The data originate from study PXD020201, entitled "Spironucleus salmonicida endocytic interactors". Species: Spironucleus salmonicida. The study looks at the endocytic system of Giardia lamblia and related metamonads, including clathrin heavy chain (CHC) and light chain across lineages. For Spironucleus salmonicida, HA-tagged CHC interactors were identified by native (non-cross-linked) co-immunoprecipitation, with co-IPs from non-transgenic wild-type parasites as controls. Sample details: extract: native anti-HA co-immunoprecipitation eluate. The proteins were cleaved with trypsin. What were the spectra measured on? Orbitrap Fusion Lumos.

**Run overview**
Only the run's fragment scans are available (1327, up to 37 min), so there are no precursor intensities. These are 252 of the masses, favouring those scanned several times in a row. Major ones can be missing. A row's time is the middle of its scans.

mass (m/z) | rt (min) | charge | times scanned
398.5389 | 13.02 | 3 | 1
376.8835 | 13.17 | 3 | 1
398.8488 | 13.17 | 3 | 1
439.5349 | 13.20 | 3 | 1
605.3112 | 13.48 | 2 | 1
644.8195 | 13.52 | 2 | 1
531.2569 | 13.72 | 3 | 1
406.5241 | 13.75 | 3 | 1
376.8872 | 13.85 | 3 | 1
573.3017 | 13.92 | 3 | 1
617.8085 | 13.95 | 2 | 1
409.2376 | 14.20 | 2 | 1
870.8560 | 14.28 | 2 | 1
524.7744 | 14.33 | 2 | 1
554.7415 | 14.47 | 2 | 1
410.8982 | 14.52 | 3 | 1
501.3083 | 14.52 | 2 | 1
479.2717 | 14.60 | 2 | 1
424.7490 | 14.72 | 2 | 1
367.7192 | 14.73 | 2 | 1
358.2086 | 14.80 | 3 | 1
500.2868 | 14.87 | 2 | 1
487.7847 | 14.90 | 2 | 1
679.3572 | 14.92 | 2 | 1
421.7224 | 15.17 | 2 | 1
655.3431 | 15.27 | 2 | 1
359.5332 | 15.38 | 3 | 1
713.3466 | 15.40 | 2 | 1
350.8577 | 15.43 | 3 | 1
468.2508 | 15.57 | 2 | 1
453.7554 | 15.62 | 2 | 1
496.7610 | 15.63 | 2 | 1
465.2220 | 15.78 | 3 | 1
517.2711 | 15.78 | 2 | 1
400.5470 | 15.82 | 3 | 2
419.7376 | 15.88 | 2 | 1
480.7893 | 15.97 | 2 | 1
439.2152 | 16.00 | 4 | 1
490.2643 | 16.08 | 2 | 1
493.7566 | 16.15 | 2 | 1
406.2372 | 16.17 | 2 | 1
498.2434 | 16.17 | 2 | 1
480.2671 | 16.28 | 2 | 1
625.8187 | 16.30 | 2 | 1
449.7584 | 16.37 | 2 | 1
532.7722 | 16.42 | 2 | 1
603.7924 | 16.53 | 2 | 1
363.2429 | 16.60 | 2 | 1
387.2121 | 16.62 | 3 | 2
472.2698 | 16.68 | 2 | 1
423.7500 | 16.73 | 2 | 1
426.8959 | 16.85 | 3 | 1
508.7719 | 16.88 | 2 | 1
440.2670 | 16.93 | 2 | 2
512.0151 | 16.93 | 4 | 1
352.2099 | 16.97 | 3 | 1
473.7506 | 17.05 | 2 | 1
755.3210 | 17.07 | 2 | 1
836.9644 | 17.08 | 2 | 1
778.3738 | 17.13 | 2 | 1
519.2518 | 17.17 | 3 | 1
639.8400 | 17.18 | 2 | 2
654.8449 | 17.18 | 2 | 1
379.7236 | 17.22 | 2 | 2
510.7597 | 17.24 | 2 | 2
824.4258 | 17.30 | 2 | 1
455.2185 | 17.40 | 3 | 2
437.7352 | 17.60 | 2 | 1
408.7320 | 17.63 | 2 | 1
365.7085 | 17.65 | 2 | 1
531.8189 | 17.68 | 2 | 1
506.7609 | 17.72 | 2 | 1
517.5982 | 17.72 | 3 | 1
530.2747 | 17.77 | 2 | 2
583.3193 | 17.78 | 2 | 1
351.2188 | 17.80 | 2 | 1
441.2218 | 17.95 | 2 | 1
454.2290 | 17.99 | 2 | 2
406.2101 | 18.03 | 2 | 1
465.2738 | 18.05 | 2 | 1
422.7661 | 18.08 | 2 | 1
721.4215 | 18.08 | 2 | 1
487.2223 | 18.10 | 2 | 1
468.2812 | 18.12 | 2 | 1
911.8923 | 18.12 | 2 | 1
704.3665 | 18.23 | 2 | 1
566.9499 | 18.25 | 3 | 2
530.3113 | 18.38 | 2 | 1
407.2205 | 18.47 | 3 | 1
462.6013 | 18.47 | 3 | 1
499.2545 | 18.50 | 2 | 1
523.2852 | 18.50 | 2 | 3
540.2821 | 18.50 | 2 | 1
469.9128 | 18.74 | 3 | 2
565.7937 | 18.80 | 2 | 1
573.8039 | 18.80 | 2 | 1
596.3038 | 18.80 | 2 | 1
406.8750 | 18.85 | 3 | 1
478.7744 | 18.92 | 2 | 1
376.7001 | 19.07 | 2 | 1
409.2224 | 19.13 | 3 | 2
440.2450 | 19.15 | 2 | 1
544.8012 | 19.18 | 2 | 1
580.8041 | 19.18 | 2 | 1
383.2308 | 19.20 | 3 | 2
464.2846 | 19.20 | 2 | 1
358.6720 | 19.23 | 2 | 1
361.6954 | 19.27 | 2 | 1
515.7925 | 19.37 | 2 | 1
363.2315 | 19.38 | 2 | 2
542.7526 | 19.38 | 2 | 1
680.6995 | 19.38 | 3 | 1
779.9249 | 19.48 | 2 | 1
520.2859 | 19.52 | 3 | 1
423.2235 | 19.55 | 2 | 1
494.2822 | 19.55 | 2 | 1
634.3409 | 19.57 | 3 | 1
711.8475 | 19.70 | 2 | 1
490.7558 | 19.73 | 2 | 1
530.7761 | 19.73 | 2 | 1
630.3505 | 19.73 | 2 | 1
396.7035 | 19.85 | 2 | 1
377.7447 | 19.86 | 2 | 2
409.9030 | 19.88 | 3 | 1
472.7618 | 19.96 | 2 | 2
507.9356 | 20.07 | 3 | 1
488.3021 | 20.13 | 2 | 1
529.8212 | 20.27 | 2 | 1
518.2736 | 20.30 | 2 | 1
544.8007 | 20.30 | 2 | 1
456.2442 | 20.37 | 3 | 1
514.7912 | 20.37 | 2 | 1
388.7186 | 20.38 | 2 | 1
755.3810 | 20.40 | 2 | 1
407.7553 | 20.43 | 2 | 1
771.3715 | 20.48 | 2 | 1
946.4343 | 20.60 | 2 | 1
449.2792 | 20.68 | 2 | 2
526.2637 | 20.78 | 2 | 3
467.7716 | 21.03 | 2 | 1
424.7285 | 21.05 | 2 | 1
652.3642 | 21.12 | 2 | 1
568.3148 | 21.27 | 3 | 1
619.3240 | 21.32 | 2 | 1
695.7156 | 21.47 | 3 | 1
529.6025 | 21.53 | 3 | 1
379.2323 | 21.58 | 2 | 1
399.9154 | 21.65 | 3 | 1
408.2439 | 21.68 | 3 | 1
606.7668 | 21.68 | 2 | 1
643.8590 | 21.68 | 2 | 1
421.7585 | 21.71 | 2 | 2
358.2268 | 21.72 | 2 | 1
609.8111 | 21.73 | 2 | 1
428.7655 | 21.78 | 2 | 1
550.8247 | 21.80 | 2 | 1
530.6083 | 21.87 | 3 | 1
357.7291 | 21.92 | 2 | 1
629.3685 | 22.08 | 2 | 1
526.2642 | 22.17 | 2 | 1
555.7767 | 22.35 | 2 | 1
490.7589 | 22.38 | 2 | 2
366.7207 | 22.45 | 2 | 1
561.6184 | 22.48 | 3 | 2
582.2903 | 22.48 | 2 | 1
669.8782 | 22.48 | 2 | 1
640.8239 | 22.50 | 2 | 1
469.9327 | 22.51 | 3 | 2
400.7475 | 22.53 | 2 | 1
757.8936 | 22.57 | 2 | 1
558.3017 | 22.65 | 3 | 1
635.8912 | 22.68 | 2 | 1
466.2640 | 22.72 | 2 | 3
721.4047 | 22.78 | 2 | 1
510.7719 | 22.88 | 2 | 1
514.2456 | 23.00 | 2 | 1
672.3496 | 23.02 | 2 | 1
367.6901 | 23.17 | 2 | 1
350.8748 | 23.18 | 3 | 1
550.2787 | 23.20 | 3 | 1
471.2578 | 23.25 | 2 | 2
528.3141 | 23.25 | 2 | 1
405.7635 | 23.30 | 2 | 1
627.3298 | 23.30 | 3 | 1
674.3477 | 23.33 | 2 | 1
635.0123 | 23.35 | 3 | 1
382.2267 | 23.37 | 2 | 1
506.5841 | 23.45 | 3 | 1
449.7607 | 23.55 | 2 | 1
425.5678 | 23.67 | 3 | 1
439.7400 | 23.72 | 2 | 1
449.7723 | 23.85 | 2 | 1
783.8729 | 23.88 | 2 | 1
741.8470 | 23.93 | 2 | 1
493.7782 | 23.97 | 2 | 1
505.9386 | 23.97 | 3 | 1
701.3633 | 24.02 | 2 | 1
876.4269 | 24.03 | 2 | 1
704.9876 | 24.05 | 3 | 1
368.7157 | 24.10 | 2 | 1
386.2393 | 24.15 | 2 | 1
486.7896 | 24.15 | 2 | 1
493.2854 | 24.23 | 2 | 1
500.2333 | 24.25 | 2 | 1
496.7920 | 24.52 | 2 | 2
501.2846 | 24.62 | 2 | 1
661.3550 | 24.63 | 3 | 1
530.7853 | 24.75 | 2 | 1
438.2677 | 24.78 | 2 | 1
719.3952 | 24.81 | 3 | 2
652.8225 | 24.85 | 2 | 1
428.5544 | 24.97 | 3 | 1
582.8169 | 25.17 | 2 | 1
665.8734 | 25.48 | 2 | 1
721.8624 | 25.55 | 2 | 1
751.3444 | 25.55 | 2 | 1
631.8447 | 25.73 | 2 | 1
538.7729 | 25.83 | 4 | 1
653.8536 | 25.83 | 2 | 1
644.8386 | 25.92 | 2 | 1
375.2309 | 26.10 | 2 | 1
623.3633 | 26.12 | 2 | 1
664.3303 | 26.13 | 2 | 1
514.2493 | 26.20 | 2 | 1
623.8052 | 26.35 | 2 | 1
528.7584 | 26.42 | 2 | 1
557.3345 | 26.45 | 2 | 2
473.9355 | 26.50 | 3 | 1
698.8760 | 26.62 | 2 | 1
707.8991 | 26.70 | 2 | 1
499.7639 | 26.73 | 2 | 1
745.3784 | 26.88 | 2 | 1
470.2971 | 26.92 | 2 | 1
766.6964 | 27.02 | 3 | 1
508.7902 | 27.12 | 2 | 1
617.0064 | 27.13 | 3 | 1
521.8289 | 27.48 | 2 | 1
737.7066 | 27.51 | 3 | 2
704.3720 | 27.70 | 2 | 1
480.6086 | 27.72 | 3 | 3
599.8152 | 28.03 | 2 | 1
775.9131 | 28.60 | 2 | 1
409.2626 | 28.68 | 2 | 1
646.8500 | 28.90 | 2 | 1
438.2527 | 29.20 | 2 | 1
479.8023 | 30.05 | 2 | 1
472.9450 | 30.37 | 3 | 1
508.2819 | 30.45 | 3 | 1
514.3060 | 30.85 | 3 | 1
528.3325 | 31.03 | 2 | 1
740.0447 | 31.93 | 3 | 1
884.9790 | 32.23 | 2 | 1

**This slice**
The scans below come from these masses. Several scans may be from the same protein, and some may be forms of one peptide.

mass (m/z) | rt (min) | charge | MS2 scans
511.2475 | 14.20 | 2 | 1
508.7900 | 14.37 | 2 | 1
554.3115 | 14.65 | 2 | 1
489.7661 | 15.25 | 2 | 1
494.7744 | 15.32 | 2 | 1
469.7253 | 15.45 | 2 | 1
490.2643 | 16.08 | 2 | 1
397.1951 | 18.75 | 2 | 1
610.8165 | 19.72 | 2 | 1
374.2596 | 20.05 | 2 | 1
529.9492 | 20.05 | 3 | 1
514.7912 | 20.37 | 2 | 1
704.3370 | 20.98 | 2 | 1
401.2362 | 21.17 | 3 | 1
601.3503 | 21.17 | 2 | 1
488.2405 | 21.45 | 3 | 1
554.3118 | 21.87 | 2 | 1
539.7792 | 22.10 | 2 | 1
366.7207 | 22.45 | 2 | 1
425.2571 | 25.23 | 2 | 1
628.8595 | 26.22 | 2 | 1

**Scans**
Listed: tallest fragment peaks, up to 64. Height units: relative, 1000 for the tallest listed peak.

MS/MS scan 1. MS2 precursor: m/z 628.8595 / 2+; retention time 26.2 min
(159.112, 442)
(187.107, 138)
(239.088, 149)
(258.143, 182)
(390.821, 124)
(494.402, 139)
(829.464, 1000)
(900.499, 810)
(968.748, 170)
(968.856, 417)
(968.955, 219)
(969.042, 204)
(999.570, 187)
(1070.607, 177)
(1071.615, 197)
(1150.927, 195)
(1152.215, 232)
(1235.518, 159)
ID: SVAVAPTEELLK
Confidence: high
Source protein: Uncharacterized protein (SS50377_11896, V6LTL0)
Matched peaks:
159.112 a2+
187.107 b2+
258.143 b3+
829.464 y7+
900.499 y8+
999.570 y9+
1070.607 y10+
1071.615 y10+ isotope

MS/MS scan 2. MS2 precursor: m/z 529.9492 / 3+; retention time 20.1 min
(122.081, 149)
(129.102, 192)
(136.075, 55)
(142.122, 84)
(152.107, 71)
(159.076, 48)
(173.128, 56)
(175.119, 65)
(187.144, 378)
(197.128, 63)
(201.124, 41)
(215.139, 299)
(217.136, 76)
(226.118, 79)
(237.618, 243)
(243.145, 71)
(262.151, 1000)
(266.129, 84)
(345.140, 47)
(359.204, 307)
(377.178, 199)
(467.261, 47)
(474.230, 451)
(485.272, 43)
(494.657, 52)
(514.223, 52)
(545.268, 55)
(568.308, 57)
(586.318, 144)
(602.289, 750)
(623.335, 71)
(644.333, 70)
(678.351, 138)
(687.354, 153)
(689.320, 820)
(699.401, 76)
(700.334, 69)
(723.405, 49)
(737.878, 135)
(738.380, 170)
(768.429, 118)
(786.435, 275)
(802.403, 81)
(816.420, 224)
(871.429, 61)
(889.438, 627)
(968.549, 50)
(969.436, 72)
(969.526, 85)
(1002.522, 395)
ID: LTENKLSLSAGPDSR
Confidence: very high
Source protein: COP9 signalosome complex subunit 5 (SS50377_13813, V6LPQ7)
Matched peaks:
159.076 int SA
173.128 int LS-CO
175.119 y1+
187.144 a2+
197.128 b2-H2O+
201.124 int LS
215.139 b2+
226.118 int AGP
237.618 y4++
243.145 int NK
262.151 y2+
266.129 y5++
345.140 int TEN
377.178 y3+
474.230 y4+
485.272 int ENKL
514.223 y5-NH3+
568.308 b5-H2O+
586.318 b5+
602.289 y6+
678.351 y13-H2O++
687.354 y13++
689.320 y7+
699.401 b6+
737.878 y14++
738.380 y14++ isotope
768.429 b7-H2O+
786.435 b7+
802.403 y8+
871.429 y9-H2O+
889.438 y9+
968.549 b9-H2O+
969.526 b9-NH3+
1002.522 y10+
Probably co-isolated: MITAVADPSR, charge 2, m/z 530.78; its peaks: y3+ 359.204, y5+ 545.268, y6+ 644.333, y8+ 816.420

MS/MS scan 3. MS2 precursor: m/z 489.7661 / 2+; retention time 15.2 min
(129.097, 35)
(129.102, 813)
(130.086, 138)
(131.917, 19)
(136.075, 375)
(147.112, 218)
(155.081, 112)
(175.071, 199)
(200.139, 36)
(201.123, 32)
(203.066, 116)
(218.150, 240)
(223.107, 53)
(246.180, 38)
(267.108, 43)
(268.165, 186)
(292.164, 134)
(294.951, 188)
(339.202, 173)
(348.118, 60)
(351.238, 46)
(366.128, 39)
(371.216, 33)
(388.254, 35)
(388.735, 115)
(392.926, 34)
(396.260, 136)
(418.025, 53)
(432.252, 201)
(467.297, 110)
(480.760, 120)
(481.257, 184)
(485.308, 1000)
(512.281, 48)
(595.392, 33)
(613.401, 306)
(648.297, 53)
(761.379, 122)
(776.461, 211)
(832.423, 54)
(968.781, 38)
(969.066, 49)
ID: DSYKPGIAK
Confidence: very high
Source protein: Radical SAM superfamily protein (SS50377_12417, V6LRZ7)
Matched peaks:
129.102 y1-H2O+
130.086 y1-NH3+
136.075 imm. Y
147.112 y1+
155.081 int PG
175.071 a2+
200.139 y2-H2O+
201.123 y2-NH3+
203.066 b2+
218.150 y2+
268.165 int PGI
292.164 int YK
339.202 int PGIA
348.118 b3-H2O+
366.128 b3+
388.254 y4+
388.735 y7++
396.260 int KPGI
432.252 y8++
480.760 precursor-H2O++
481.257 precursor-NH3++
485.308 y5+
613.401 y6+
648.297 b6+
761.379 b7+
776.461 y7+
832.423 b8+

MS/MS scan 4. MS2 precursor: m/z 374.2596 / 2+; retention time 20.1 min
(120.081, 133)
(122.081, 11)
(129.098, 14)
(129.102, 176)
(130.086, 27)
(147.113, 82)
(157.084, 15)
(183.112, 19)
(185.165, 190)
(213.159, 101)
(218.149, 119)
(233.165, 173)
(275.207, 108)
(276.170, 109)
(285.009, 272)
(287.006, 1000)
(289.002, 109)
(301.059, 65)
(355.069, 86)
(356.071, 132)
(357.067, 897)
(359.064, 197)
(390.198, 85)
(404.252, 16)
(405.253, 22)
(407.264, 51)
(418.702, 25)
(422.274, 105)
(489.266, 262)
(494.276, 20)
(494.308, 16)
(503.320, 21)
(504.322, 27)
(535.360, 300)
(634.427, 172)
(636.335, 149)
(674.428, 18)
ID: unidentified

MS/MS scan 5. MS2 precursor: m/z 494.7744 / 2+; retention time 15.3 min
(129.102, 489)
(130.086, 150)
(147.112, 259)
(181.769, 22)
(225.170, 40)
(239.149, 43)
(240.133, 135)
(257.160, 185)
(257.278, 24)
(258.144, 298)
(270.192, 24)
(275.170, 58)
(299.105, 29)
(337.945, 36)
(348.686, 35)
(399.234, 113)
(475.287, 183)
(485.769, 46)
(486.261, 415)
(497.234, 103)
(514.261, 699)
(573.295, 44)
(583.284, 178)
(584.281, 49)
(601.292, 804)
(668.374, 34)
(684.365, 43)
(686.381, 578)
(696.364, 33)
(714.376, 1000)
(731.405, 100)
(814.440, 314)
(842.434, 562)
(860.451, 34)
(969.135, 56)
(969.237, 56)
ID: RIEDSLQK
Confidence: high
Source protein: SF-assemblin (SS50377_18871, V6LLG9)
Matched peaks:
129.102 y1-H2O+
130.086 y1-NH3+
147.112 y1+
257.160 y2-H2O+
258.144 y2-NH3+
270.192 b2+
275.170 y2+
348.686 b6-H2O++
399.234 b3+
475.287 y4+
485.769 precursor-H2O++
486.261 precursor-NH3++
497.234 b4-NH3+
514.261 b4+
573.295 a5+
583.284 b5-H2O+
601.292 b5+
686.381 a6+
696.364 b6-H2O+
714.376 b6+
814.440 a7+
842.434 b7+

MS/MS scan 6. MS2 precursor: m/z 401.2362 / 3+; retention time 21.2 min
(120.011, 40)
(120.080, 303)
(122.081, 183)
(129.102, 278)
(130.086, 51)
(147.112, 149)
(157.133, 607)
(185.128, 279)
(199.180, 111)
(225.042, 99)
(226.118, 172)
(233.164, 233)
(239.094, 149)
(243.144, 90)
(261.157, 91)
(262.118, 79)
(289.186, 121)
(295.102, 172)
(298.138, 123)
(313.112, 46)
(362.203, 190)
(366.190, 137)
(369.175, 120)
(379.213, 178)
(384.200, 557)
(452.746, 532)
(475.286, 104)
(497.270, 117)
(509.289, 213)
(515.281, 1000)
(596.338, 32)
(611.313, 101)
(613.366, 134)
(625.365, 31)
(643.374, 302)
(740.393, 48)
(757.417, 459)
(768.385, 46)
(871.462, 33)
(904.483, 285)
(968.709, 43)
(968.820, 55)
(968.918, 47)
ID: ALIFNKPEAAK
Confidence: very high
Source protein: Ankyrin repeat-containing protein (SS50377_12106, V6LT10)
Matched peaks:
120.080 imm. F
129.102 y1-H2O+
130.086 y1-NH3+
147.112 y1+
157.133 a2+
185.128 b2+
233.164 int IF-CO
243.144 int NK
261.157 int IF
262.118 int FN
289.186 y3+
298.138 int PEA
369.175 int PEAA
379.213 y7++
452.746 y8++
497.270 y5-H2O+
509.289 y9++
515.281 y5+
625.365 y6-H2O+
643.374 y6+
740.393 y7-NH3+
757.417 y7+
904.483 y8+

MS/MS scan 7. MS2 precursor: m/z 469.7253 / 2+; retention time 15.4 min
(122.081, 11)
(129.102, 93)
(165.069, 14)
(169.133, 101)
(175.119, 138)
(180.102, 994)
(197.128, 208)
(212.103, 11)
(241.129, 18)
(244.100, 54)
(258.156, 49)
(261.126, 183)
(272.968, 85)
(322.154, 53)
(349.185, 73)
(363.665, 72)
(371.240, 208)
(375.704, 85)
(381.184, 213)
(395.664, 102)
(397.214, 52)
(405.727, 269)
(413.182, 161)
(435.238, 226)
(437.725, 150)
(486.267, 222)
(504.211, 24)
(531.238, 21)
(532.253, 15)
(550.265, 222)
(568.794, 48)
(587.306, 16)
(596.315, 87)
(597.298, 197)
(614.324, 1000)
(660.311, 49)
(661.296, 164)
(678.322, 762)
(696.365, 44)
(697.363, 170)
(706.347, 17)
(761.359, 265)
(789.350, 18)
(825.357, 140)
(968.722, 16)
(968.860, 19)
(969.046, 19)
ID: LM(ox)QDLM(ox)R
Confidence: very high
Source protein: Radical SAM superfamily protein (SS50377_12417, V6LRZ7)
Matched peaks:
175.119 y1+
197.128 b2-CH4SO+
258.156 y2-CH4SO+
261.126 b2+
322.154 y2+
371.240 y3-CH4SO+
381.184 y6-CH4SO++
413.182 y6++
435.238 y3+
437.725 precursor-CH4SO++
486.267 y4-CH4SO+
504.211 b4+
532.253 y4-H2O+
550.265 y4+
614.324 y5-CH4SO+
660.311 y5-H2O+
661.296 y5-NH3+
678.322 y5+
761.359 y6-CH4SO+
825.357 y6+

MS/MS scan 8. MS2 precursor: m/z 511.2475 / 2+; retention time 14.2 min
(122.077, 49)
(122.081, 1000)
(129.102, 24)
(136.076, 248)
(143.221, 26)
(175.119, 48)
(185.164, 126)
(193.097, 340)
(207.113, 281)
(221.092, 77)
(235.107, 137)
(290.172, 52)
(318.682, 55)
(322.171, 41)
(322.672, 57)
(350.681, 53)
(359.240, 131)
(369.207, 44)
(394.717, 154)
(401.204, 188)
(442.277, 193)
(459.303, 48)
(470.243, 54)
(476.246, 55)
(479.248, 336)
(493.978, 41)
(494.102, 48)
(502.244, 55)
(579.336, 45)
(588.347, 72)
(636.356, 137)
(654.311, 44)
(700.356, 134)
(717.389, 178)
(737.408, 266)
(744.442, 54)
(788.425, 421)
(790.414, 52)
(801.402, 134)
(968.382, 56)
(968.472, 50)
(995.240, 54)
ID: GYTGHM(ox)IAR
Confidence: very high
Source protein: Radical SAM superfamily protein (SS50377_12417, V6LRZ7)
Matched peaks:
136.076 imm. Y
175.119 y1+
193.097 a2+
221.092 b2+
290.172 y5-CH4SO++
318.682 y6-CH4SO++
322.171 y5++
350.681 y6++
359.240 y3+
369.207 y7-CH4SO++
401.204 y7++
442.277 y4-CH4SO+
479.248 precursor-CH4SO++
502.244 precursor-H2O++
579.336 y5-CH4SO+
636.356 y6-CH4SO+
700.356 y6+
737.408 y7-CH4SO+
801.402 y7+
Probably co-isolated: AYAEEKVGR, charge 2, m/z 511.77; its peaks: b2+ 235.107, y4+ 459.303, y5+ 588.347, y6+ 717.389, y7+ 788.425

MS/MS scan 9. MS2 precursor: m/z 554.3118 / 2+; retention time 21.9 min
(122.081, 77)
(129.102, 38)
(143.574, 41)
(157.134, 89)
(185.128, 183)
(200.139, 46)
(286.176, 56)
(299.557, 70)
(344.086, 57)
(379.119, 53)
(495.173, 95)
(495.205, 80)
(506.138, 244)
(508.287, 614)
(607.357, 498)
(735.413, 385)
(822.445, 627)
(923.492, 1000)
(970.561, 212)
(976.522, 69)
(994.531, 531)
ID: IATSQVGYLR
Confidence: very high
Source protein: COP9 signalosome complex subunit 5 (SS50377_13813, V6LPQ7)
Matched peaks:
157.134 a2+
185.128 b2+
286.176 b3+
508.287 y4+
607.357 y5+
735.413 y6+
822.445 y7+
923.492 y8+
976.522 y9-H2O+
994.531 y9+

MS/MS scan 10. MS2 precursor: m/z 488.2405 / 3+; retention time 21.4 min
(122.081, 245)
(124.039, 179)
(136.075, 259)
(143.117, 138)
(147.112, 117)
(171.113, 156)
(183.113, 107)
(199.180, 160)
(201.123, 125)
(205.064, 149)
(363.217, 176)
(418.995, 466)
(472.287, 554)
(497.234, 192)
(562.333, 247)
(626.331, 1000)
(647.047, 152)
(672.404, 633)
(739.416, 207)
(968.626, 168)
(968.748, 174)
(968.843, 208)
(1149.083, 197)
ID: GM(ox)EVQYIGM(ox)FKK
Confidence: high
Source protein: Uncharacterized protein (SS50377_13580, V6M048)
Matched peaks:
136.075 imm. Y
147.112 y1+
205.064 b2+
497.234 b5-CH4SO+
562.333 y5-CH4SO+
626.331 y5+
739.416 y6+

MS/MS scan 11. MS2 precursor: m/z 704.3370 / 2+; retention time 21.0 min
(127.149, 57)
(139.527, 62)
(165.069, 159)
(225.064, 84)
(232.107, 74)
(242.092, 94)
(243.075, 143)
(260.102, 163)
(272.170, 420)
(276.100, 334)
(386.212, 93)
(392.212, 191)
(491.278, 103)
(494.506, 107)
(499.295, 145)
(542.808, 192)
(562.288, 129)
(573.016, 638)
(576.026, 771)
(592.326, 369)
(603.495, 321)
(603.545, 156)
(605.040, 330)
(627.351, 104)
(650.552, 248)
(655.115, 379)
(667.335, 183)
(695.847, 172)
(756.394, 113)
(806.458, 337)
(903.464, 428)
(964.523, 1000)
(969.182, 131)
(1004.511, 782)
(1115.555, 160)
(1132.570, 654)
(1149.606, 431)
ID: M(ox)QQTFEQLNPR
Confidence: very high
Source protein: COP9 signalosome complex subunit 5 (SS50377_13813, V6LPQ7)
Matched peaks:
272.170 y2+
276.100 b2+
386.212 y3+
499.295 y4+
627.351 y5+
756.394 y6+
903.464 y7+
1004.511 y8+
1132.570 y9+

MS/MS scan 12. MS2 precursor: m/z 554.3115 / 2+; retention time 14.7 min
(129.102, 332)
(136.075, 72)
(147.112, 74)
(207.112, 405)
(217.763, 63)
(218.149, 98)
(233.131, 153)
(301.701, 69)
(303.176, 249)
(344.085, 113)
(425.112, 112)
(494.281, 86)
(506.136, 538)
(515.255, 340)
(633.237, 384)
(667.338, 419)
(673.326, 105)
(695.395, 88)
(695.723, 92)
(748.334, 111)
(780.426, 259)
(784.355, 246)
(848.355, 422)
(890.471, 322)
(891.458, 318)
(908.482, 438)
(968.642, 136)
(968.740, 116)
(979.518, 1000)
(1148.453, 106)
ID: KAQINTYAAK
Confidence: very high
Source protein: Uncharacterized protein (SS50377_13580, V6M048)
Matched peaks:
129.102 y1-H2O+
136.075 imm. Y
147.112 y1+
218.149 y2+
667.338 y6+
780.426 y7+
890.471 b8+
891.458 y8-NH3+
908.482 y8+
979.518 y9+

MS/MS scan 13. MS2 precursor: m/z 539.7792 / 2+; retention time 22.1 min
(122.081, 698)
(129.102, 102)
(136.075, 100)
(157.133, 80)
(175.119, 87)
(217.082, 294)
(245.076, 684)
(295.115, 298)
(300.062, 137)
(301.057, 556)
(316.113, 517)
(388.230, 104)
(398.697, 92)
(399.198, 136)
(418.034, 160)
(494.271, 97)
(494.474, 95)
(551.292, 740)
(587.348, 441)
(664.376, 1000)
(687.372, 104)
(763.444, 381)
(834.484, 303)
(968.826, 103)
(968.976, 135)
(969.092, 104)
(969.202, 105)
ID: DEAVLYVNR
Confidence: very high
Source protein: Uncharacterized protein (SS50377_14043, V6LP85)
Matched peaks:
136.075 imm. Y
175.119 y1+
217.082 a2+
245.076 b2+
316.113 b3+
388.230 y3+
551.292 y4+
664.376 y5+
763.444 y6+
834.484 y7+

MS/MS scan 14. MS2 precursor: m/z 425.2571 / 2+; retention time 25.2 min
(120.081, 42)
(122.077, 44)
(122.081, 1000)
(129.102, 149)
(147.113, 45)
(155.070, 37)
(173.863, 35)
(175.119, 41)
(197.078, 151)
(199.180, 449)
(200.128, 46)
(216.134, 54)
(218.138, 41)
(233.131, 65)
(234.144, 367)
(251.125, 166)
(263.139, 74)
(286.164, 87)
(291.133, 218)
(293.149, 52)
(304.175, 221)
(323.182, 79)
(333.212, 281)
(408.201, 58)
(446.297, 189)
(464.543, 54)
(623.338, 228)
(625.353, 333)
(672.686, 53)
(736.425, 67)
ID: none found

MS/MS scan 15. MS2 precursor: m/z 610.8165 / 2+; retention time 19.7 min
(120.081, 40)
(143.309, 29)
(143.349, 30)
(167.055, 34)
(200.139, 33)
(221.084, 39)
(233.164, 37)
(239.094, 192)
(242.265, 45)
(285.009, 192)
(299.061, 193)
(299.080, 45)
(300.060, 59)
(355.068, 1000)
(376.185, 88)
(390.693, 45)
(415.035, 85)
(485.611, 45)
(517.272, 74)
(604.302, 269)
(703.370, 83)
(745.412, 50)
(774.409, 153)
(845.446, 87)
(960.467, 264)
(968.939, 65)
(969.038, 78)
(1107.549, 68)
ID: IFDAAVSGQQGK
Confidence: very high
Source protein: Serine/threonine-protein phosphatase (SS50377_15483, V6LL69)
Matched peaks:
120.081 imm. F
233.164 a2+
376.185 b3+
517.272 y5+
604.302 y6+
703.370 y7+
774.409 y8+
845.446 y9+
960.467 y10+
1107.549 y11+

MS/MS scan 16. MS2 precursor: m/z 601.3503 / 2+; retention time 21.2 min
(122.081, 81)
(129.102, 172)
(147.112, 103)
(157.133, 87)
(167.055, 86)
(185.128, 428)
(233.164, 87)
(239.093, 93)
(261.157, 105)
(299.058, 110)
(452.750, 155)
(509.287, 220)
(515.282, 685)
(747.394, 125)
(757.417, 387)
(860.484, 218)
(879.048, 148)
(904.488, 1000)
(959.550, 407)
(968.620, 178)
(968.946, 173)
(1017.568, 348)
Same neutral mass as scan 6, at another charge and at about the same time. The peaks in common include scan 6's b2+, y1+, y5+, y7+, y8+, y8++ and y9++.
ID: ALIFNKPEAAK
Confidence: very high
Source protein: Ankyrin repeat-containing protein (SS50377_12106, V6LT10)
Matched peaks:
129.102 y1-H2O+
147.112 y1+
157.133 a2+
185.128 b2+
233.164 int IF-CO
261.157 int IF
452.750 y8++
509.287 y9++
515.282 y5+
757.417 y7+
904.488 y8+
1017.568 y9+

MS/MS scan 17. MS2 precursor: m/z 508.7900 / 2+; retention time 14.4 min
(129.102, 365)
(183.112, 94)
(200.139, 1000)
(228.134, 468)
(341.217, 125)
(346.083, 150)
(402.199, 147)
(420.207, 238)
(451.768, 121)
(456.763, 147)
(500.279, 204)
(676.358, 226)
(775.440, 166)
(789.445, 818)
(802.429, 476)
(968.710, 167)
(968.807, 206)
ID: NLIQKGSEK
Confidence: high
Source protein: Uncharacterized protein (SS50377_11616, V6LUN1)
Matched peaks:
129.102 y1-H2O+
200.139 a2+
228.134 b2+
341.217 b3+
402.199 y4-H2O+
420.207 y4+
451.768 y8++
500.279 precursor-NH3++
676.358 y6+
789.445 y7+

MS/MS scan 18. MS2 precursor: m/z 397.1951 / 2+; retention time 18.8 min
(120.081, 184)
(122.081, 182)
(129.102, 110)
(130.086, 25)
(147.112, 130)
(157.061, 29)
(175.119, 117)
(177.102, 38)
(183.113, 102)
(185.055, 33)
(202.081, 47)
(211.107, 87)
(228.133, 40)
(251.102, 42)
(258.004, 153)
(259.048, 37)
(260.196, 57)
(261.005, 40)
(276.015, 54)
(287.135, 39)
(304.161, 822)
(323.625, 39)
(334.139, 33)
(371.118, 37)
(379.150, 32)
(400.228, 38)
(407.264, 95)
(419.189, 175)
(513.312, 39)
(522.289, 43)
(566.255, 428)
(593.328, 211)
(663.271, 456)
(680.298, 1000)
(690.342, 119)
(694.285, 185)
ID: unidentified

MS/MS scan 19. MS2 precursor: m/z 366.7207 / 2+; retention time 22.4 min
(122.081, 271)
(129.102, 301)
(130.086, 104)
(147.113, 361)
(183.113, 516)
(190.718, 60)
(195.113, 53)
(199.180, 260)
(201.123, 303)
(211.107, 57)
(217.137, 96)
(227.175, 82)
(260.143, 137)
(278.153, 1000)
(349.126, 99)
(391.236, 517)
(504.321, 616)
ID: unknown

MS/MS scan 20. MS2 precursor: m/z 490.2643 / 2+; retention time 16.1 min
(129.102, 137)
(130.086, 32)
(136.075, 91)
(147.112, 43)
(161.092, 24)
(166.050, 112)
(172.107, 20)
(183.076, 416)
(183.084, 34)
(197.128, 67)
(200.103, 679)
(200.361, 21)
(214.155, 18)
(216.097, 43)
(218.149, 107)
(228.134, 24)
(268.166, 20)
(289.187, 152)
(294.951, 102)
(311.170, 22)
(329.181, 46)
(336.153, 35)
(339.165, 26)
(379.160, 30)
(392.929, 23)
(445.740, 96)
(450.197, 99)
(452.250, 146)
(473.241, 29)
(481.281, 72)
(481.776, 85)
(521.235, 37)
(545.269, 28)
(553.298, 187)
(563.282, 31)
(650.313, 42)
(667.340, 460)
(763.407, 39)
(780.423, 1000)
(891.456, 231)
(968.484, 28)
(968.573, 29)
Relative to scan 12, the neutral mass is about 128.09 Da lighter. The peaks in common include scan 12's y1+, y2+, y6+ and y7+.
ID: AQINTYAAK
Confidence: very high
Source protein: Uncharacterized protein (SS50377_13580, V6M048)
Matched peaks:
129.102 y1-H2O+
130.086 y1-NH3+
136.075 imm. Y
147.112 y1+
172.107 a2+
183.076 b2-NH3+
200.103 b2+
216.097 int NT
218.149 y2+
228.134 int IN
289.187 y3+
311.170 int INT-H2O
329.181 int INT
336.153 int TYA
379.160 int NTY
445.740 y8-H2O++
450.197 int NTYA
452.250 y4+
553.298 y5+
650.313 y6-NH3+
667.340 y6+
780.423 y7+
891.456 y8-NH3+

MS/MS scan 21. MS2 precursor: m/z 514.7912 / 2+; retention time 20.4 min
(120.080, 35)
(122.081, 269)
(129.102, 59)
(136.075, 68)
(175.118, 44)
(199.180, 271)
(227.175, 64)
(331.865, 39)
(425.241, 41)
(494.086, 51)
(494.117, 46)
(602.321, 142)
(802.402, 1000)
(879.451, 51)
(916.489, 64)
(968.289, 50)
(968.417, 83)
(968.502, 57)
ID: LIAENEALR
Confidence: high
Source protein: Ankyrin repeat-containing protein (SS50377_16810, V6LG10)
Matched peaks:
175.118 y1+
199.180 a2+
227.175 b2+
602.321 y5+
802.402 y7+

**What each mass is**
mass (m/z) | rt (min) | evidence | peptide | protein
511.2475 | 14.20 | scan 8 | GYTGHM(ox)IAR | Radical SAM superfamily protein (V6LRZ7)
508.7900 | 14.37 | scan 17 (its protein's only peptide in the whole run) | NLIQKGSEK | Uncharacterized protein (V6LUN1) (rests on one peptide)
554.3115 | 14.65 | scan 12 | KAQINTYAAK | Uncharacterized protein (V6M048)
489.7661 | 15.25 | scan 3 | DSYKPGIAK | Radical SAM superfamily protein (V6LRZ7)
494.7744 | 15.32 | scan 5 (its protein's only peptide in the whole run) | RIEDSLQK | SF-assemblin (V6LLG9) (rests on one peptide)
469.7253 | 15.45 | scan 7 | LM(ox)QDLM(ox)R | Radical SAM superfamily protein (V6LRZ7)
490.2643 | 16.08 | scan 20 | AQINTYAAK | Uncharacterized protein (V6M048)
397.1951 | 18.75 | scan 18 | unlabelled | -
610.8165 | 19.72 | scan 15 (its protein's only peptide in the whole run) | IFDAAVSGQQGK | Serine/threonine-protein phosphatase (V6LL69) (rests on one peptide)
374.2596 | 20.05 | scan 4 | unlabelled | -
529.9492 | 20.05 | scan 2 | LTENKLSLSAGPDSR | COP9 signalosome complex subunit 5 (V6LPQ7)
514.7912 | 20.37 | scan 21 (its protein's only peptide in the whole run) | LIAENEALR | Ankyrin repeat-containing protein (V6LG10) (rests on one peptide)
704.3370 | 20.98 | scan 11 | M(ox)QQTFEQLNPR | COP9 signalosome complex subunit 5 (V6LPQ7)
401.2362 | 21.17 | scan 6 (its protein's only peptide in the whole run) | ALIFNKPEAAK | Ankyrin repeat-containing protein (V6LT10) (rests on one peptide)
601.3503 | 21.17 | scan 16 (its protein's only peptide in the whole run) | ALIFNKPEAAK | Ankyrin repeat-containing protein (V6LT10) (rests on one peptide)
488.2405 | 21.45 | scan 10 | GM(ox)EVQYIGM(ox)FKK | Uncharacterized protein (V6M048)
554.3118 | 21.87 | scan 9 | IATSQVGYLR | COP9 signalosome complex subunit 5 (V6LPQ7)
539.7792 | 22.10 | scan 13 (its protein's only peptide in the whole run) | DEAVLYVNR | Uncharacterized protein (V6LP85) (rests on one peptide)
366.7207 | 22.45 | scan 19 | unlabelled | -
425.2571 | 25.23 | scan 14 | unlabelled | -
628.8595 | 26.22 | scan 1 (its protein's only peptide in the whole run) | SVAVAPTEELLK | Uncharacterized protein (V6LTL0) (rests on one peptide)

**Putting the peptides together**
- Scans 2, 9 and 11: 3 peptides of COP9 signalosome complex subunit 5 (SS50377_13813, V6LPQ7). These scans cover residues 124-134 and 157-181 of its 277 residues.
- Scans 3, 7 and 8: 3 peptides of Radical SAM superfamily protein (SS50377_12417, V6LRZ7). These scans cover residues 133-141 and 192-207 of its 362 residues.
- Scans 10, 12 and 20: 3 peptides of Uncharacterized protein (SS50377_13580, V6M048). These scans cover residues 132-143 and 188-197 of its 207 residues.